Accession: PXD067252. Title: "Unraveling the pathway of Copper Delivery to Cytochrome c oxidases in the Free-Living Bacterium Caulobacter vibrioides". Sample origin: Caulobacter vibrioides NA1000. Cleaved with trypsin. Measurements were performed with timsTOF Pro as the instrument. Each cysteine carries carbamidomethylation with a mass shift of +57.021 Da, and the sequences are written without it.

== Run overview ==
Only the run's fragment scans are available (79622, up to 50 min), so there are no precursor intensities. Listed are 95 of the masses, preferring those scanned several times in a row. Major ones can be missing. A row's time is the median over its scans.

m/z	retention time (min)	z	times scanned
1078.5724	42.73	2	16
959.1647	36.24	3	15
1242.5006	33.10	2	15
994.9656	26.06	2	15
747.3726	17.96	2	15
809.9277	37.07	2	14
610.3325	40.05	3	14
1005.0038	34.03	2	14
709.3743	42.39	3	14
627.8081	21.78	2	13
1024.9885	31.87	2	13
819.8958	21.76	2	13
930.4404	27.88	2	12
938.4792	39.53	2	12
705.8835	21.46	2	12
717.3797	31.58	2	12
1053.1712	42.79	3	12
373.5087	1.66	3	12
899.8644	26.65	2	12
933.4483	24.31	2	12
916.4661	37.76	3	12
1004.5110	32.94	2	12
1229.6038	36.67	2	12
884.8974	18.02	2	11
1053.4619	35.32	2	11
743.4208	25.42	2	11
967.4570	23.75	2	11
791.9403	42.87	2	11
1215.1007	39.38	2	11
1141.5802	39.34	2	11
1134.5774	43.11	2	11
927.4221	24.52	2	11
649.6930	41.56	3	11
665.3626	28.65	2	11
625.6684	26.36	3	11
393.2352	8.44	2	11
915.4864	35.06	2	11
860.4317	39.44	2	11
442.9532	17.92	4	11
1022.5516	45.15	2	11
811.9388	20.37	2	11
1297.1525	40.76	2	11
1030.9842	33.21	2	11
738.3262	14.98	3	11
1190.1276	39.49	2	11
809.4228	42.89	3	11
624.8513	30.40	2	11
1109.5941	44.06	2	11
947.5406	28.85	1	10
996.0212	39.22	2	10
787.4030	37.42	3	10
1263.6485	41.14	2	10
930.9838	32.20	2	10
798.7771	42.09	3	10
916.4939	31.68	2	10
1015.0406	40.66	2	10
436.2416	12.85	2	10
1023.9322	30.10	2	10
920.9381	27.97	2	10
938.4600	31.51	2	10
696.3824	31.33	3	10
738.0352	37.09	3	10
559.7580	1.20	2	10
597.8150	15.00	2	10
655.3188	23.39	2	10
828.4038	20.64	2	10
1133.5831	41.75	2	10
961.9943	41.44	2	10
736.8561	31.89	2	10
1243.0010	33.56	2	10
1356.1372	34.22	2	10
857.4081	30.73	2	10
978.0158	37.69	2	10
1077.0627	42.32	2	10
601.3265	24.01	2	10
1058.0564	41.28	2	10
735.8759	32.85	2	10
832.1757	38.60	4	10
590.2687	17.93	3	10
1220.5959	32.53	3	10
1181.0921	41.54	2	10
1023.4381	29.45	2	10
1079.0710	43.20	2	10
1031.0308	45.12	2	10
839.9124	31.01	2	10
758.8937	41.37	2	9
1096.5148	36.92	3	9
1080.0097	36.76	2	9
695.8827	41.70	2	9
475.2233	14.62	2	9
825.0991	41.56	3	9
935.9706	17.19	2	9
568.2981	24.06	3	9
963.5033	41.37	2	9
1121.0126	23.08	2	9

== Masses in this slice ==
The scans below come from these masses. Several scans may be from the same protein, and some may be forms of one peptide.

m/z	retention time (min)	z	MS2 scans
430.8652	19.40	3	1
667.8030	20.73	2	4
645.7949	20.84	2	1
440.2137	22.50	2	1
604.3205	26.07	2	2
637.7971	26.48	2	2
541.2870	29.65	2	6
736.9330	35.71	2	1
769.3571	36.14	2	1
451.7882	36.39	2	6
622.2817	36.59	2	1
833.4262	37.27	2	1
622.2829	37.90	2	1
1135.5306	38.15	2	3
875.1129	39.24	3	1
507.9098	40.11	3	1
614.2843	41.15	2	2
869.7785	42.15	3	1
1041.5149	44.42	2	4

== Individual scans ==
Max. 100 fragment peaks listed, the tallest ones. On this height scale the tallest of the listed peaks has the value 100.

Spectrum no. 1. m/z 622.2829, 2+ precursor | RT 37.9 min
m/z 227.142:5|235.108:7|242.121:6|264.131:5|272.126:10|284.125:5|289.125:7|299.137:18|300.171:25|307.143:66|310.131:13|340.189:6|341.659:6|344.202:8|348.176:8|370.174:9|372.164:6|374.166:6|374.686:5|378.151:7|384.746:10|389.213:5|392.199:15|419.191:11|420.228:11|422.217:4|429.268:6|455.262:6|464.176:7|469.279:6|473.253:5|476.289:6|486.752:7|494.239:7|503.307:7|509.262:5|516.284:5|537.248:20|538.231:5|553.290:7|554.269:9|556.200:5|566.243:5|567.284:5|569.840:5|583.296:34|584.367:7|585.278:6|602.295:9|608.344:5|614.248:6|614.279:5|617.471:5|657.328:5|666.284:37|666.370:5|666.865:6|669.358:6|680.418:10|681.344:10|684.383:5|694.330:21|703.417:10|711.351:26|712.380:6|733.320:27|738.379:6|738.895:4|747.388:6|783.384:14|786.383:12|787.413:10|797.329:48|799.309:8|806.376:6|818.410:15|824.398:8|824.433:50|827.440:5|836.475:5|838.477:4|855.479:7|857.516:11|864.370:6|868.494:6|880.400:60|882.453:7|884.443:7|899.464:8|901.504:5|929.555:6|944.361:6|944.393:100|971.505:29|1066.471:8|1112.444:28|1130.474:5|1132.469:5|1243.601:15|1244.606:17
Assignment: IWFMEM[Oxidation]NTR (0.99)
From: Methylcrotonyl-CoA carboxylase biotin-containing subunit (CCNA_02250, A0A0H3C9X8)
Fragment ions: b2 at 300.171; y4 at 537.248; y5 at 666.284; y6 at 797.329; y7-CH4SO at 880.400; y7 at 944.393; y8-CH4SO at 1066.471; y8 at 1130.474

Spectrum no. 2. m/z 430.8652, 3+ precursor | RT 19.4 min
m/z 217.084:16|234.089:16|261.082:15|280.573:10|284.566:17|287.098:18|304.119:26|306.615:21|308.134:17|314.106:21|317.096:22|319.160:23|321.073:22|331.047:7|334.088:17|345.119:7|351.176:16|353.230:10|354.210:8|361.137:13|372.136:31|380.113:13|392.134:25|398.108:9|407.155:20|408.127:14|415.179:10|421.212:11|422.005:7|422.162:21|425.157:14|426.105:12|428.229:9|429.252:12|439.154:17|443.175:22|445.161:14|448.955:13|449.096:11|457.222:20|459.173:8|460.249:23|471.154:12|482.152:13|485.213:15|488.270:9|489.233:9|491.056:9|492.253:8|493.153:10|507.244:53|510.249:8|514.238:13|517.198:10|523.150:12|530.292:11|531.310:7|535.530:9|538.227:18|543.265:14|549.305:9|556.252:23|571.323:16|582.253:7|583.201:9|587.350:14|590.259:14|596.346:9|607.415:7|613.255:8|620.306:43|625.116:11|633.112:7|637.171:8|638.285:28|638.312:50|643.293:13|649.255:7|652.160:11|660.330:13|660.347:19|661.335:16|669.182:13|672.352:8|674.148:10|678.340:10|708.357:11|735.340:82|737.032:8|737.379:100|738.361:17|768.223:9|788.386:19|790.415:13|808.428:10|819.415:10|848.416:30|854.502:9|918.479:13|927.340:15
Assignment: ASM[Oxidation]HLPMSTDGK (0.90)
From: Methylcrotonyl-CoA carboxylase biotin-containing subunit (CCNA_02250, A0A0H3C9X8)
Fragment ions: y3 at 319.160; a4 at 415.179; b4-H2O at 425.157; b4 at 443.175; y5-H2O at 489.233; y5 at 507.244; b5 at 556.252; y6 at 638.285; y7 at 735.340; y8 at 848.416

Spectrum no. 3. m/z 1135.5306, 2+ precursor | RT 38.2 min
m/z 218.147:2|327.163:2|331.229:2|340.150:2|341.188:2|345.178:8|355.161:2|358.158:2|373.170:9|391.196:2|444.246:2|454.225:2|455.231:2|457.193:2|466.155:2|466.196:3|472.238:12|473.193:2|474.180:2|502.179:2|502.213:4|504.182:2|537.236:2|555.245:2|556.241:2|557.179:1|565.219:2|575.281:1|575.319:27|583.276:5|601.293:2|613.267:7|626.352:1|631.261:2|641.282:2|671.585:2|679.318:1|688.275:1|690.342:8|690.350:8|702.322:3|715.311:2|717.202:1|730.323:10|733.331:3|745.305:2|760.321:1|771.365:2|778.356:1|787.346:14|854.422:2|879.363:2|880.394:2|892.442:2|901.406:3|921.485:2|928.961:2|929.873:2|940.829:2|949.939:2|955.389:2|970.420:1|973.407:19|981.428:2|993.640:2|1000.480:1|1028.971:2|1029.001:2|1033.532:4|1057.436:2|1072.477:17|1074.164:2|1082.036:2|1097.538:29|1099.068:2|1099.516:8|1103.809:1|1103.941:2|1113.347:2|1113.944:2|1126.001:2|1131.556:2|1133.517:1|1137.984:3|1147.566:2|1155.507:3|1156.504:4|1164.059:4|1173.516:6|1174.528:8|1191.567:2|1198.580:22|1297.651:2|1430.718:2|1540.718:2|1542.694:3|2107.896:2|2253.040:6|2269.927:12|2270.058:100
Assignment: VDSAVEEGGEVTPFYDPM[Oxidation]IAK (0.99)
From: Methylcrotonyl-CoA carboxylase biotin-containing subunit (CCNA_02250, A0A0H3C9X8)
Fragment ions: y2 at 218.147; y3 at 331.229; int(VEE-H2O) at 340.150; a4 at 345.178; b4-H2O at 355.161; int(VEE) at 358.158; b4 at 373.170; a5 at 444.246; b5-H2O at 454.225; b5 at 472.238; y5 at 575.319; b6-H2O at 583.276; b6 at 601.293; y6-CH4SO at 626.352; y6 at 690.350; b7 at 730.323; b8 at 787.346; b10-H2O at 955.389; b10 at 973.407; y8 at 1000.480; y9-CH4SO at 1033.532; b11 at 1072.477; y9 at 1097.538; b12-H2O at 1155.507; b12 at 1173.516; b12 iso1 at 1174.528; y10 at 1198.580; y11 at 1297.651; y14 at 1540.718; prec at 2270.058

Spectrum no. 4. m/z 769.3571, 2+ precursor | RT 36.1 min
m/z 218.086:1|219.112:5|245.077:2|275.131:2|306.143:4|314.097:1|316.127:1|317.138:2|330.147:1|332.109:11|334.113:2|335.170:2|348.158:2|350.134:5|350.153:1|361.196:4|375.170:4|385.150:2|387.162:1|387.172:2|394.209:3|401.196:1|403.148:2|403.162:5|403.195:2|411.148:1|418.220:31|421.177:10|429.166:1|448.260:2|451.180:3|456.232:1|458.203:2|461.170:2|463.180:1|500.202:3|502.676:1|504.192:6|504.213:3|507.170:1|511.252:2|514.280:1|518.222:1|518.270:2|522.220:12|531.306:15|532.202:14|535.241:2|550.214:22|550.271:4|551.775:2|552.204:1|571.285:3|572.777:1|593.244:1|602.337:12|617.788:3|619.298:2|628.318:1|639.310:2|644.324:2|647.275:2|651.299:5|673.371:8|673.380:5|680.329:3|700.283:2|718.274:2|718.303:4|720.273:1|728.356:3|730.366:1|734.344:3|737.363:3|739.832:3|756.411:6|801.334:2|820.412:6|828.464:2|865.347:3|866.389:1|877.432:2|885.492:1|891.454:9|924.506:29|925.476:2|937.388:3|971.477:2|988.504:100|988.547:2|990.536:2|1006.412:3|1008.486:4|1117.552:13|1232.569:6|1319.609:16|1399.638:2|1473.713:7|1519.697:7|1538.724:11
Assignment: AFSDEPAM[Oxidation]AAIGWR (0.99)
From: Methylcrotonyl-CoA carboxylase biotin-containing subunit (CCNA_02250, A0A0H3C9X8)
Fragment ions: b2 at 219.112; int(DE) at 245.077; b3 at 306.143; int(SDE-H2O) at 314.097; int(SDE) at 332.109; int(FSD) at 350.134; y2 at 361.196; int(PAM[Oxidation]A) at 387.172; y3-NH3 at 401.196; b4-H2O at 403.162; y3 at 418.220; b4 at 421.177; y4-NH3 at 514.280; a5 at 522.220; y4 at 531.306; b5-H2O at 532.202; b5 at 550.214; y10-H2O(2+) at 550.271; y5 at 602.337; b6 at 647.275; y12-H2O(2+) at 651.299; y6 at 673.380; b7-H2O at 700.283; b7 at 718.303; prec-CH4SO(2+) at 737.363; y7-CH4SO at 756.411; y7 at 820.412; b8 at 865.347; y8 at 891.454; y9-CH4SO at 924.506; y9-NH3 at 971.477; y9 at 988.504; y10 at 1117.552; y11 at 1232.569; y12 at 1319.609

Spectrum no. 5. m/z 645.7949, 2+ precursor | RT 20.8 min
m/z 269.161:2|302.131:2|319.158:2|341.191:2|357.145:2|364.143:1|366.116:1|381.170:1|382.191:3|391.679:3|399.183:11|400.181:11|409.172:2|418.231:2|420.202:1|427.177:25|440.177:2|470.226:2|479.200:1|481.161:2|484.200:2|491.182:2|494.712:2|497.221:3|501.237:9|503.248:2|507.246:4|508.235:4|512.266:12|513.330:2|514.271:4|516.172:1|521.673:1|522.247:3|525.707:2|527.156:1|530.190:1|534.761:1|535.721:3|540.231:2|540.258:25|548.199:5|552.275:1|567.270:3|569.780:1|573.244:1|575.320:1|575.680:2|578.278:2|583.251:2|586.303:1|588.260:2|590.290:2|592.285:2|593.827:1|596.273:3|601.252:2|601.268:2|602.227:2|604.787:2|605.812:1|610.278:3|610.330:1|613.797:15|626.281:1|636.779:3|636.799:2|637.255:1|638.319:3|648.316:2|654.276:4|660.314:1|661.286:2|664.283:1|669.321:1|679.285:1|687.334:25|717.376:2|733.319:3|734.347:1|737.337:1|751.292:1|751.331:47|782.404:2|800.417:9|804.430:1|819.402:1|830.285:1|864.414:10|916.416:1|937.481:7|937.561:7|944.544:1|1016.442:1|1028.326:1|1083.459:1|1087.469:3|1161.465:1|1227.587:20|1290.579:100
Assignment: ASMHLPM[Oxidation]STDGK (0.99)
From: Methylcrotonyl-CoA carboxylase biotin-containing subunit (CCNA_02250, A0A0H3C9X8)
Fragment ions: y3-NH3 at 302.131; y3 at 319.158; int(MHL) at 382.191; a4 at 399.183; b4-H2O at 409.172; y4 at 420.202; b4 at 427.177; y9(2+) at 501.237; y5 at 507.246; a5 at 512.266; b5-H2O at 522.247; b5 at 540.258; int(PM[Oxidation]STD) at 548.199; y11-CH4SO(2+) at 578.278; y11-H2O(2+) at 601.268; y11(2+) at 610.278; prec-CH4SO(2+) at 613.797; prec-H2O(2+) at 636.799; y6-NH3 at 637.255; y6 at 654.276; y7-CH4SO at 687.334; y7-H2O at 733.319; y7 at 751.331; y8-CH4SO at 800.417; y8 at 864.414; y9-CH4SO at 937.481; b10 at 1087.469; prec at 1290.579

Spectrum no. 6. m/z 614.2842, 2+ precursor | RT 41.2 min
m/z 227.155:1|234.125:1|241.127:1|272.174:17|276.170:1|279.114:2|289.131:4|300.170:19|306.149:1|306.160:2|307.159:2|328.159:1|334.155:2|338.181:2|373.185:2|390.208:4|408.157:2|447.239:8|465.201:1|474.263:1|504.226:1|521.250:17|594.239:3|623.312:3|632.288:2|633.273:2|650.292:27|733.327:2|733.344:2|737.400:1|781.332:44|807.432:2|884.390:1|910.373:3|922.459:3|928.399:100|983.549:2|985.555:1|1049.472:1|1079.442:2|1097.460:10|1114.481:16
Against scan 1, this peptide measures about 16.00 Da lighter. Recurring here: that scan's b2. Shifted by that mass: scan 1's y4 to 521.250, y5 to 650.292, y6 to 781.332, y7 to 928.399, y8 to 1114.481.
Assignment: IWFMEMNTR (0.99)
From: Methylcrotonyl-CoA carboxylase biotin-containing subunit (CCNA_02250, A0A0H3C9X8)
Fragment ions: a2 at 272.174; y2 at 276.170; int(FM) at 279.114; b2 at 300.170; int(WF-CO) at 306.160; int(WF) at 334.155; y3-NH3 at 373.185; y3 at 390.208; int(FME) at 408.157; b3 at 447.239; y4-NH3 at 504.226; y4 at 521.250; int(WFME) at 594.239; y5-H2O at 632.288; y5 at 650.292; y6 at 781.332; y7 at 928.399; y8-NH3 at 1097.460; y8 at 1114.481

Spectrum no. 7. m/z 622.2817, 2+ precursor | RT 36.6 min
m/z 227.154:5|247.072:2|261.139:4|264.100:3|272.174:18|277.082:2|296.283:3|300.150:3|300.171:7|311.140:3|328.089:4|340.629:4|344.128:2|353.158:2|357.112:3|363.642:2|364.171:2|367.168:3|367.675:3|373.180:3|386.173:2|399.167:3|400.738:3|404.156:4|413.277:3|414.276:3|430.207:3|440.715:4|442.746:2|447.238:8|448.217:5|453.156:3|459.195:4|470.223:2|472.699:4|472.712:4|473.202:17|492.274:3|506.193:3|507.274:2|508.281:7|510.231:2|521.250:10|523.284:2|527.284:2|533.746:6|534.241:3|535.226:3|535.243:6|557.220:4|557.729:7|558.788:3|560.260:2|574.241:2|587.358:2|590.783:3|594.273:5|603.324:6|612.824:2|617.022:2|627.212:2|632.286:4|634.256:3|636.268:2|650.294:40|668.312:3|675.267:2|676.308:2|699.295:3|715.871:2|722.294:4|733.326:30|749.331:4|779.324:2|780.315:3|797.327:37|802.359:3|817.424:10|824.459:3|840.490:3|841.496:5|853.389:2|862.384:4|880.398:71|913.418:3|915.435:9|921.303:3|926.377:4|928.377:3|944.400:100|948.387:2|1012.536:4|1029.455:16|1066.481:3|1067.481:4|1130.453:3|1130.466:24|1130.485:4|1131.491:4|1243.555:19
The same precursor as scan 1. A modification may sit on another residue here, which would move the fragments between the two sites. Shared peaks include scan 1's b2, y6, y7 and y8.
Assignment: IWFM[Oxidation]EMNTR (0.99)
From: Methylcrotonyl-CoA carboxylase biotin-containing subunit (CCNA_02250, A0A0H3C9X8)
Fragment ions: a2 at 272.174; b2 at 300.171; y6-CH4SO(2+) at 367.168; y3-NH3 at 373.180; y6(2+) at 399.167; b3 at 447.238; y7(2+) at 472.699; y4 at 521.250; b4 at 594.273; y5-H2O at 632.286; y5 at 650.294; y6-CH4SO at 733.326; y6-H2O at 779.324; y6 at 797.327; y7-CH4SO at 880.398; y7-H2O at 926.377; y7 at 944.400; y8-CH4SO at 1066.481; y8-CH4SO iso1 at 1067.481; y8 at 1130.485; y8 iso1 at 1131.491; prec at 1243.555

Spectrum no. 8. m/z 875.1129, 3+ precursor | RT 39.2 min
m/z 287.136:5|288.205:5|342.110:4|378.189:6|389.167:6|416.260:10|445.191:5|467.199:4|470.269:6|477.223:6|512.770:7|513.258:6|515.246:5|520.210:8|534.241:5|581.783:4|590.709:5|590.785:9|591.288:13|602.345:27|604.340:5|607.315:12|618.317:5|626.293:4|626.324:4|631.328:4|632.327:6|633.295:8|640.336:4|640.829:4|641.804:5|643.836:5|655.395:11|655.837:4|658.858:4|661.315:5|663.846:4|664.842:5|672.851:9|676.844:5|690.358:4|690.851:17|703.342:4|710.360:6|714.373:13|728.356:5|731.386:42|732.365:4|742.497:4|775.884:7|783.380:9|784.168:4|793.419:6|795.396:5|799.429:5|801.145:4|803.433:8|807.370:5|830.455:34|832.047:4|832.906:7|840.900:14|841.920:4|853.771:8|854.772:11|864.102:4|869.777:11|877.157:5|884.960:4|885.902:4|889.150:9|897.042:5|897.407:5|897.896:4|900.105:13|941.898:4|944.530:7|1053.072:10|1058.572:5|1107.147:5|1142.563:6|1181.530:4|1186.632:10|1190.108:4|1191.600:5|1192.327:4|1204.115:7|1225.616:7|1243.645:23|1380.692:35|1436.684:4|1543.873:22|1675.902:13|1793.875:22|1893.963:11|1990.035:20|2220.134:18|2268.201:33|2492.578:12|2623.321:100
Assignment: LQVEHPVTEM[Oxidation]VTGQDLVEWQLR (0.99)
From: Methylcrotonyl-CoA carboxylase biotin-containing subunit (CCNA_02250, A0A0H3C9X8)
Fragment ions: int(TGQ) at 287.136; y2 at 288.205; y3 at 416.260; b4 at 470.269; b10-H2O(2+) at 581.783; b10(2+) at 590.785; b10(2+) iso1 at 591.288; y4 at 602.345; b5 at 607.315; b11-H2O(2+) at 631.328; y11-H2O(2+) at 663.846; y11(2+) at 672.851; b12(2+) at 690.851; b13-H2O(2+) at 710.360; y5 at 731.386; b14(2+) at 783.380; b7 at 803.433; y6 at 830.455; b15(2+) at 840.900; y8 at 1058.572; y9 at 1186.632; y20(2+) at 1191.600; y10-H2O at 1225.616; y10 at 1243.645; b12 at 1380.692; b16 at 1793.875; prec at 2623.321
Probably co-isolated: MSSVDIDTVMPHDLINAKPAAAAVR (3+), giving b5 at 520.210; b6 at 633.295; y7 at 655.395; y15 at 1543.873

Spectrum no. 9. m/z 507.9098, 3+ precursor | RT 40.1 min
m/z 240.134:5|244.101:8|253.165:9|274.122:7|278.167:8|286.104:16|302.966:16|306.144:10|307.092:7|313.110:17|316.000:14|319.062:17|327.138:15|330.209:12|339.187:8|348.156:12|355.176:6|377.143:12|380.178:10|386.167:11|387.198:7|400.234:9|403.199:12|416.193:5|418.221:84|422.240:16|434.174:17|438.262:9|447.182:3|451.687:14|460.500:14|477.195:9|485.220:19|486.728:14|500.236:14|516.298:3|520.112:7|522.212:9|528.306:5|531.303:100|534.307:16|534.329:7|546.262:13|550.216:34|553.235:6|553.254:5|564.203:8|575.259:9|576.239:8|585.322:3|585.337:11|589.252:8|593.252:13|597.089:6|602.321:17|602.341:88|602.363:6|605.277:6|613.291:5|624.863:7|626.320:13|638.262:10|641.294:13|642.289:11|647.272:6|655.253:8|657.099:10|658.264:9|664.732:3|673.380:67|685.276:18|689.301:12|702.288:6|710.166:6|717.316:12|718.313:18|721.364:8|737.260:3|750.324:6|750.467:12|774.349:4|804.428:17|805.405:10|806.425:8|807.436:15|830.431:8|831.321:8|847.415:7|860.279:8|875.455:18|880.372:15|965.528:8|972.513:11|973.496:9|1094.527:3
Compared with scan 4, this peptide measures about 15.99 Da lighter. The peaks in common include scan 4's b3, b5, b6, b7, y3, y4, y5 and y6. Shifted by that mass: that scan's y7 to 804.428, y8 to 875.455, y9 to 972.513.
Assignment: AFSDEPAMAAIGWR (0.99)
From: Methylcrotonyl-CoA carboxylase biotin-containing subunit (CCNA_02250, A0A0H3C9X8)
Fragment ions: int(AMA) at 274.122; b3 at 306.144; y3 at 418.221; y4 at 531.303; b5 at 550.216; y5-NH3 at 585.322; y5 at 602.341; b6 at 647.272; y6 at 673.380; b7 at 718.313; y7 at 804.428; b8-H2O at 831.321; y8 at 875.455; y9 at 972.513

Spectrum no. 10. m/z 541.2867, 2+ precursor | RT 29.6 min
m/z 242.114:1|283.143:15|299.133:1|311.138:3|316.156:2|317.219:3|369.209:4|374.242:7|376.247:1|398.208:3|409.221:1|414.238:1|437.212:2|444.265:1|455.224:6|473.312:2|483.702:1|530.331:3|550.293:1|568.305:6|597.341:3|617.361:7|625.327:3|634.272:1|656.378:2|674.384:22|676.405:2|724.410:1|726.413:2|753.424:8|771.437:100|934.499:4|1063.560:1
Assignment: FYPGSGVGIGK (0.99)
From: Large ribosomal subunit protein bL27 (rpmA, B8GYX1)
Fragment ions: int(PGS) at 242.114; a2 at 283.143; int(PGSG) at 299.133; b2 at 311.138; y3 at 317.219; y4 at 374.242; int(PGSGVG) at 455.224; y5 at 473.312; y6 at 530.331; y7 at 617.361; y8-H2O at 656.378; y8 at 674.384; y9-H2O at 753.424; y9 at 771.437; y10 at 934.499

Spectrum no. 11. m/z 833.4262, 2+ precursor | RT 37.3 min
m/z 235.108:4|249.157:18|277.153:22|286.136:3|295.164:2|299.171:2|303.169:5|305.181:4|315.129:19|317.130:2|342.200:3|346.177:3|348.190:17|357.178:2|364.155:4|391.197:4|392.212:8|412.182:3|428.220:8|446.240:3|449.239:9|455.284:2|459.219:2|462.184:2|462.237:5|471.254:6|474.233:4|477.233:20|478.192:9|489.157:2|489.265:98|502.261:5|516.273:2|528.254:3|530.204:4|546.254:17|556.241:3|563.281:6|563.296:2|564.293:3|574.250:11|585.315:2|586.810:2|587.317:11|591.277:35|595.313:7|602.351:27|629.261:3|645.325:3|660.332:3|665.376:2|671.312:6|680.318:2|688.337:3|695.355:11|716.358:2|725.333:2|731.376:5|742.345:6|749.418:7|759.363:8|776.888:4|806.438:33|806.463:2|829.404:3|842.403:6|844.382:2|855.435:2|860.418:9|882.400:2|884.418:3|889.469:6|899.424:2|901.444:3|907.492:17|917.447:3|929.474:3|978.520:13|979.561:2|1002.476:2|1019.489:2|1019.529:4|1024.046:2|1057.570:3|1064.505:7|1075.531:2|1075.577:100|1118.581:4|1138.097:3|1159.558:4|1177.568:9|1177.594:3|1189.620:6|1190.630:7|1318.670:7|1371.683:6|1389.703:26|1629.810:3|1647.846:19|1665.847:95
Assignment: LYAENPATGFLPSTGK (0.99)
From: Methylcrotonyl-CoA carboxylase biotin-containing subunit (CCNA_02250, A0A0H3C9X8)
Fragment ions: int(YA) at 235.108; a2 at 249.157; b2 at 277.153; y3 at 305.181; int(AEN) at 315.129; b3 at 348.190; y4 at 392.212; int(AENP) at 412.182; a4 at 449.239; b4-H2O at 459.219; y5-H2O at 471.254; int(PATGF) at 474.233; b4 at 477.233; int(YAEN) at 478.192; y5 at 489.265; a5 at 563.281; b5-NH3 at 574.250; y6-NH3 at 585.315; y12-NH3(2+) at 586.810; int(PATGFL) at 587.317; b5 at 591.277; y12(2+) at 595.313; y6 at 602.351; a6 at 660.332; b6-NH3 at 671.312; b6 at 688.337; y14(2+) at 695.355; a7 at 731.376; b7-NH3 at 742.345; y7 at 749.418; b7 at 759.363; y15(2+) at 776.888; y8 at 806.438; b8-H2O at 842.403; b8 at 860.418; y9-H2O at 889.469; b9-H2O at 899.424; y9 at 907.492; b9 at 917.447; y10 at 978.520; y11-H2O at 1057.570; b10 at 1064.505; y11 at 1075.577; b11-H2O at 1159.558; b11 at 1177.594; y12 at 1189.620; y12 iso1 at 1190.630; y13 at 1318.670; y14-H2O at 1371.683; y14 at 1389.703; prec at 1665.847

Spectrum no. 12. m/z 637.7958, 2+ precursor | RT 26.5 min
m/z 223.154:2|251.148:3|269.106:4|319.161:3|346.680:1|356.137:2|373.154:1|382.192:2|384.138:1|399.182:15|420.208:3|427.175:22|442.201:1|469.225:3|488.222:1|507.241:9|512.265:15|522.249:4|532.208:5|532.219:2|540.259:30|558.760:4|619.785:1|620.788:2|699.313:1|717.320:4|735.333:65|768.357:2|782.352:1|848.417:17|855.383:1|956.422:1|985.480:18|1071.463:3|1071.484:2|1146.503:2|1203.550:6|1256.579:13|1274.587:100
Relative to scan 2, this peptide measures about 16.00 Da lighter. Shared peaks include scan 2's y3, y5, y7 and y8. Moved by the same mass: scan 2's b4 to 427.175, b5 to 540.259.
Assignment: ASMHLPMSTDGK (0.99)
From: Methylcrotonyl-CoA carboxylase biotin-containing subunit (CCNA_02250, A0A0H3C9X8)
Fragment ions: int(HL-CO) at 223.154; int(HL) at 251.148; int(MH) at 269.106; y3 at 319.161; int(SMH) at 356.137; int(MHL) at 382.192; a4 at 399.182; y4 at 420.208; b4 at 427.175; int(SMHL) at 469.225; y5 at 507.241; a5 at 512.265; b5-H2O at 522.249; int(PMSTD) at 532.208; b5 at 540.259; y10(2+) at 558.760; y7-H2O at 717.320; y7 at 735.333; b7 at 768.357; y8 at 848.417; b8 at 855.383; b9 at 956.422; y9 at 985.480; b10 at 1071.463; y11 at 1203.550; prec at 1274.587

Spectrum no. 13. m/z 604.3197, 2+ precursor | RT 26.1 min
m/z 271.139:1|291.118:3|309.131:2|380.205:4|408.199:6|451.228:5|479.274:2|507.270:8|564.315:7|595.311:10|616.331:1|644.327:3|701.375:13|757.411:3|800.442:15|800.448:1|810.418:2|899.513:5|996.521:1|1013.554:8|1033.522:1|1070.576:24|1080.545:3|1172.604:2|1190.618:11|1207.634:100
Assignment: HGNVVHLFER (0.99)
From: Methylcrotonyl-CoA carboxylase biotin-containing subunit (CCNA_02250, A0A0H3C9X8)
Fragment ions: int(GNV) at 271.139; b3-H2O at 291.118; b3 at 309.131; a4 at 380.205; b4 at 408.199; y3 at 451.228; a5 at 479.274; b5 at 507.270; y4 at 564.315; prec-H2O(2+) at 595.311; a6 at 616.331; b6 at 644.327; y5 at 701.375; b7 at 757.411; y6 at 800.442; y7 at 899.513; y8-NH3 at 996.521; y8 at 1013.554; b9 at 1033.522; y9 at 1070.576; prec at 1207.634

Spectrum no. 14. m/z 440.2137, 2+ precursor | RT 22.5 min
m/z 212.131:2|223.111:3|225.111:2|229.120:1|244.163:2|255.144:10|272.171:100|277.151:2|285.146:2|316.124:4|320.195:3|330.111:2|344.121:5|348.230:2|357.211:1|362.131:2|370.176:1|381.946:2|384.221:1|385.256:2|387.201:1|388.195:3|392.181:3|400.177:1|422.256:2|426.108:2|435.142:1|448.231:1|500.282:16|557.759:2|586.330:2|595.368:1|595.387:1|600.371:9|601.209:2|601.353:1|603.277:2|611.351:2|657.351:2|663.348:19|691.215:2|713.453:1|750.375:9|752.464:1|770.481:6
Assignment: ESYLDPR (0.99)
From: Methylcrotonyl-CoA carboxylase biotin-containing subunit (CCNA_02250, A0A0H3C9X8)
Fragment ions: int(LD) at 229.120; y2-NH3 at 255.144; y2 at 272.171; b3-H2O at 362.131; y3-NH3 at 370.176; y3 at 387.201; int(YLD) at 392.181; y4 at 500.282; y5 at 663.348; y6 at 750.375

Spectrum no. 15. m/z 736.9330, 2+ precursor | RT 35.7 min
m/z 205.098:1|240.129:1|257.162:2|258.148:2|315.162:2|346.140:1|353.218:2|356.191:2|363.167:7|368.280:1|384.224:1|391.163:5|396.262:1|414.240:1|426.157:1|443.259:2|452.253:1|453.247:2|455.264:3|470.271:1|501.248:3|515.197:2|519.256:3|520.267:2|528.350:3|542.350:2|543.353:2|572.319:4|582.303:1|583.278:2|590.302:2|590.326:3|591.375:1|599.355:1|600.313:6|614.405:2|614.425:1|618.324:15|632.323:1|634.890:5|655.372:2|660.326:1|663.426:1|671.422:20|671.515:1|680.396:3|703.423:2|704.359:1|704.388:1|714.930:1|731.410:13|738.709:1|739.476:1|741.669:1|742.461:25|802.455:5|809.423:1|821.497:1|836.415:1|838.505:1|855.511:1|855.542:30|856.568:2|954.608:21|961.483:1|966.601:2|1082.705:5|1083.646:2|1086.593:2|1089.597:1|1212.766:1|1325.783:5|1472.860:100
Assignment: FGGEKVLAGNILVR (0.99)
From: Large ribosomal subunit protein bL27 (rpmA, B8GYX1)
Fragment ions: b2 at 205.098; y2-NH3 at 257.162; int(LAGN) at 356.191; a4 at 363.167; b4 at 391.163; b5-H2O at 501.248; b5 at 519.256; b6-H2O at 600.313; y5 at 614.405; b6 at 618.324; y12(2+) at 634.890; y6 at 671.422; b7 at 731.410; y7 at 742.461; b8 at 802.455; y8-NH3 at 838.505; y8 at 855.542; y9 at 954.608; y10 at 1082.705; b11 at 1086.593; y13 at 1325.783; prec at 1472.860

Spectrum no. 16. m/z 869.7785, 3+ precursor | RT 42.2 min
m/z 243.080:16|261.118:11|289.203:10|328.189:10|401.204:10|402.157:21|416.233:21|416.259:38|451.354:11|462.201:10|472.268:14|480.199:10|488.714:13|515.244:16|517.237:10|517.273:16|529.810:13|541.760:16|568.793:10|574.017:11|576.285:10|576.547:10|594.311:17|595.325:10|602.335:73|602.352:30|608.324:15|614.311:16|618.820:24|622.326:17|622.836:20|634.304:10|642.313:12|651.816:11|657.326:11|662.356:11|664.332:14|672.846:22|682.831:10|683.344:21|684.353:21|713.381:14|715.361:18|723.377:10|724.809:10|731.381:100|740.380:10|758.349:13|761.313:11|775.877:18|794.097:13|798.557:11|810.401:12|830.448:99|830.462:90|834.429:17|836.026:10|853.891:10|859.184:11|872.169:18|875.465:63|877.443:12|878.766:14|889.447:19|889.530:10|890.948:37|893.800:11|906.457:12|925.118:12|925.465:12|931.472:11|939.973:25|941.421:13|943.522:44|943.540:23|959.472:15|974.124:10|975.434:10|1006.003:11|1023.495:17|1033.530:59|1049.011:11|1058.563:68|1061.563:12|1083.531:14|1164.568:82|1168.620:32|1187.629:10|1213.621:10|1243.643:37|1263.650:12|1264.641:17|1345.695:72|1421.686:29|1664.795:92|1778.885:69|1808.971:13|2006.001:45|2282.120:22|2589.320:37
Relative to scan 8, the neutral mass is about 16.00 Da lighter. Shared peaks include scan 8's y3, y4, y5, y6, y8, y10 and y11(2+).
Assignment: LQVEHPVTEMVTGQDLVEWQLR (0.99)
From: Methylcrotonyl-CoA carboxylase biotin-containing subunit (CCNA_02250, A0A0H3C9X8)
Fragment ions: int(DLV) at 328.189; y3 at 416.259; y7(2+) at 472.268; b9(2+) at 517.273; y4 at 602.335; y10(2+) at 622.326; int(PVTEMV) at 657.326; y11-NH3(2+) at 664.332; y11(2+) at 672.846; y5-H2O at 713.381; y5 at 731.381; y6 at 830.448; b16(2+) at 889.447; y7 at 943.540; b9 at 1033.530; y8 at 1058.563; b10 at 1164.568; y9-H2O at 1168.620; y10 at 1243.643; b11 at 1263.650; b13 at 1421.686; b15 at 1664.795; b18 at 2006.001

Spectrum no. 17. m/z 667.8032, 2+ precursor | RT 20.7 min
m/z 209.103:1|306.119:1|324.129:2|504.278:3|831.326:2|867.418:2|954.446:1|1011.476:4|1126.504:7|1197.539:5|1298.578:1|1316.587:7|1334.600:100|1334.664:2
Assignment: HADGSTFDEVTR (0.99)
From: Methylcrotonyl-CoA carboxylase biotin-containing subunit (CCNA_02250, A0A0H3C9X8)
Fragment ions: b2 at 209.103; b3-H2O at 306.119; b3 at 324.129; y4 at 504.278; b8 at 831.326; y7 at 867.418; y8 at 954.446; y9 at 1011.476; y10 at 1126.504; y11 at 1197.539; prec at 1334.600

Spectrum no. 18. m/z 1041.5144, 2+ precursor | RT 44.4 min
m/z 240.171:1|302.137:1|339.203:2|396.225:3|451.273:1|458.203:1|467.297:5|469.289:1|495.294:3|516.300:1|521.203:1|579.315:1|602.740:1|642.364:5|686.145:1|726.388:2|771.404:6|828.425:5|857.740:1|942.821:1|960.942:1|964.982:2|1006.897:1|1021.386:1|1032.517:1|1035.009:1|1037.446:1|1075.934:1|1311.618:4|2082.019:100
Assignment: GPIQVFEGGDVQEFDFVAK (0.90)
From: Methylcrotonyl-CoA carboxylase biotin-containing subunit (CCNA_02250, A0A0H3C9X8)
Fragment ions: a3 at 240.171; b4 at 396.225; a5 at 467.297; b5 at 495.294; y5 at 579.315; b6 at 642.364; y6 at 726.388; b7 at 771.404; b8 at 828.425; prec-H2O(2+) at 1032.517; y12 at 1311.618; prec at 2082.019

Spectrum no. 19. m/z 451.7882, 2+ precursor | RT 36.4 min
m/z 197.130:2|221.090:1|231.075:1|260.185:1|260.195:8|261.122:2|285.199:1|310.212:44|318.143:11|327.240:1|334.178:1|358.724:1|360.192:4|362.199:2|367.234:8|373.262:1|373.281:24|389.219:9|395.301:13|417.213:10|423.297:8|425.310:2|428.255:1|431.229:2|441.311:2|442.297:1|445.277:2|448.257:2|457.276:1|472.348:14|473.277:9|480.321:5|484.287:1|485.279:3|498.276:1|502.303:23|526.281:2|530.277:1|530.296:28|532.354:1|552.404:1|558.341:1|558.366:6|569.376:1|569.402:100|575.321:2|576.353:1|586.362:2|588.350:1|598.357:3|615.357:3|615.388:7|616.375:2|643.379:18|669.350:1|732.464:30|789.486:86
Assignment: IGYPVLIK (0.99)
From: Methylcrotonyl-CoA carboxylase biotin-containing subunit (CCNA_02250, A0A0H3C9X8)
Fragment ions: int(PV) at 197.130; int(GY) at 221.090; y2 at 260.195; int(YP) at 261.122; y5(2+) at 285.199; int(PVL) at 310.212; int(GYP) at 318.143; b3 at 334.178; int(YPV) at 360.192; y3 at 373.281; int(GYPV) at 417.213; int(PVLI) at 423.297; b4 at 431.229; y4 at 472.348; int(YPVL) at 473.277; a5 at 502.303; b5 at 530.296; y5 at 569.402; a6 at 615.388; b6 at 643.379; y6 at 732.464; y7 at 789.486

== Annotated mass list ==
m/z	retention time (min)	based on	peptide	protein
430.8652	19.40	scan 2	ASM[Oxidation]HLPMSTDGK	Methylcrotonyl-CoA carboxylase biotin-containing subunit (A0A0H3C9X8)
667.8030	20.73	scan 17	HADGSTFDEVTR	Methylcrotonyl-CoA carboxylase biotin-containing subunit (A0A0H3C9X8)
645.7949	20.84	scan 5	ASMHLPM[Oxidation]STDGK	Methylcrotonyl-CoA carboxylase biotin-containing subunit (A0A0H3C9X8)
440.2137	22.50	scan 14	ESYLDPR	Methylcrotonyl-CoA carboxylase biotin-containing subunit (A0A0H3C9X8)
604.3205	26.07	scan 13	HGNVVHLFER	Methylcrotonyl-CoA carboxylase biotin-containing subunit (A0A0H3C9X8)
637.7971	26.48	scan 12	ASMHLPMSTDGK	Methylcrotonyl-CoA carboxylase biotin-containing subunit (A0A0H3C9X8)
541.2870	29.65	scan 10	FYPGSGVGIGK	rpmA
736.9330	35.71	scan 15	FGGEKVLAGNILVR	rpmA
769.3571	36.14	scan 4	AFSDEPAM[Oxidation]AAIGWR	Methylcrotonyl-CoA carboxylase biotin-containing subunit (A0A0H3C9X8)
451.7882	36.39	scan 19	IGYPVLIK	Methylcrotonyl-CoA carboxylase biotin-containing subunit (A0A0H3C9X8)
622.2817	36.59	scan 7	IWFM[Oxidation]EMNTR	Methylcrotonyl-CoA carboxylase biotin-containing subunit (A0A0H3C9X8)
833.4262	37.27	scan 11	LYAENPATGFLPSTGK	Methylcrotonyl-CoA carboxylase biotin-containing subunit (A0A0H3C9X8)
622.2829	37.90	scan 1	IWFMEM[Oxidation]NTR	Methylcrotonyl-CoA carboxylase biotin-containing subunit (A0A0H3C9X8)
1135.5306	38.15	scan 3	VDSAVEEGGEVTPFYDPM[Oxidation]IAK	Methylcrotonyl-CoA carboxylase biotin-containing subunit (A0A0H3C9X8)
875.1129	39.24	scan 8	LQVEHPVTEM[Oxidation]VTGQDLVEWQLR	Methylcrotonyl-CoA carboxylase biotin-containing subunit (A0A0H3C9X8)
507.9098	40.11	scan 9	AFSDEPAMAAIGWR	Methylcrotonyl-CoA carboxylase biotin-containing subunit (A0A0H3C9X8)
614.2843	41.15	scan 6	IWFMEMNTR	Methylcrotonyl-CoA carboxylase biotin-containing subunit (A0A0H3C9X8)
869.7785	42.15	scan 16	LQVEHPVTEMVTGQDLVEWQLR	Methylcrotonyl-CoA carboxylase biotin-containing subunit (A0A0H3C9X8)
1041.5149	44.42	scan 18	GPIQVFEGGDVQEFDFVAK	Methylcrotonyl-CoA carboxylase biotin-containing subunit (A0A0H3C9X8)

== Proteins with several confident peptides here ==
- Scans 1, 2, 3, 4, 5, 6, 7, 8, 9, 11, 12, 13, 14, 16, 17, 18 and 19: 11 peptides of Methylcrotonyl-CoA carboxylase biotin-containing subunit (CCNA_02250, A0A0H3C9X8). These scans cover residues 58-64, 151-158, 218-227, 289-319, 344-359, 372-392, 456-469, 500-511, 533-544 and 552-570 of its 654 residues.
- Scans 10 and 15: 2 peptides of Large ribosomal subunit protein bL27 (rpmA, B8GYX1). These scans cover residues 26-39 and 45-55 of its 89 residues.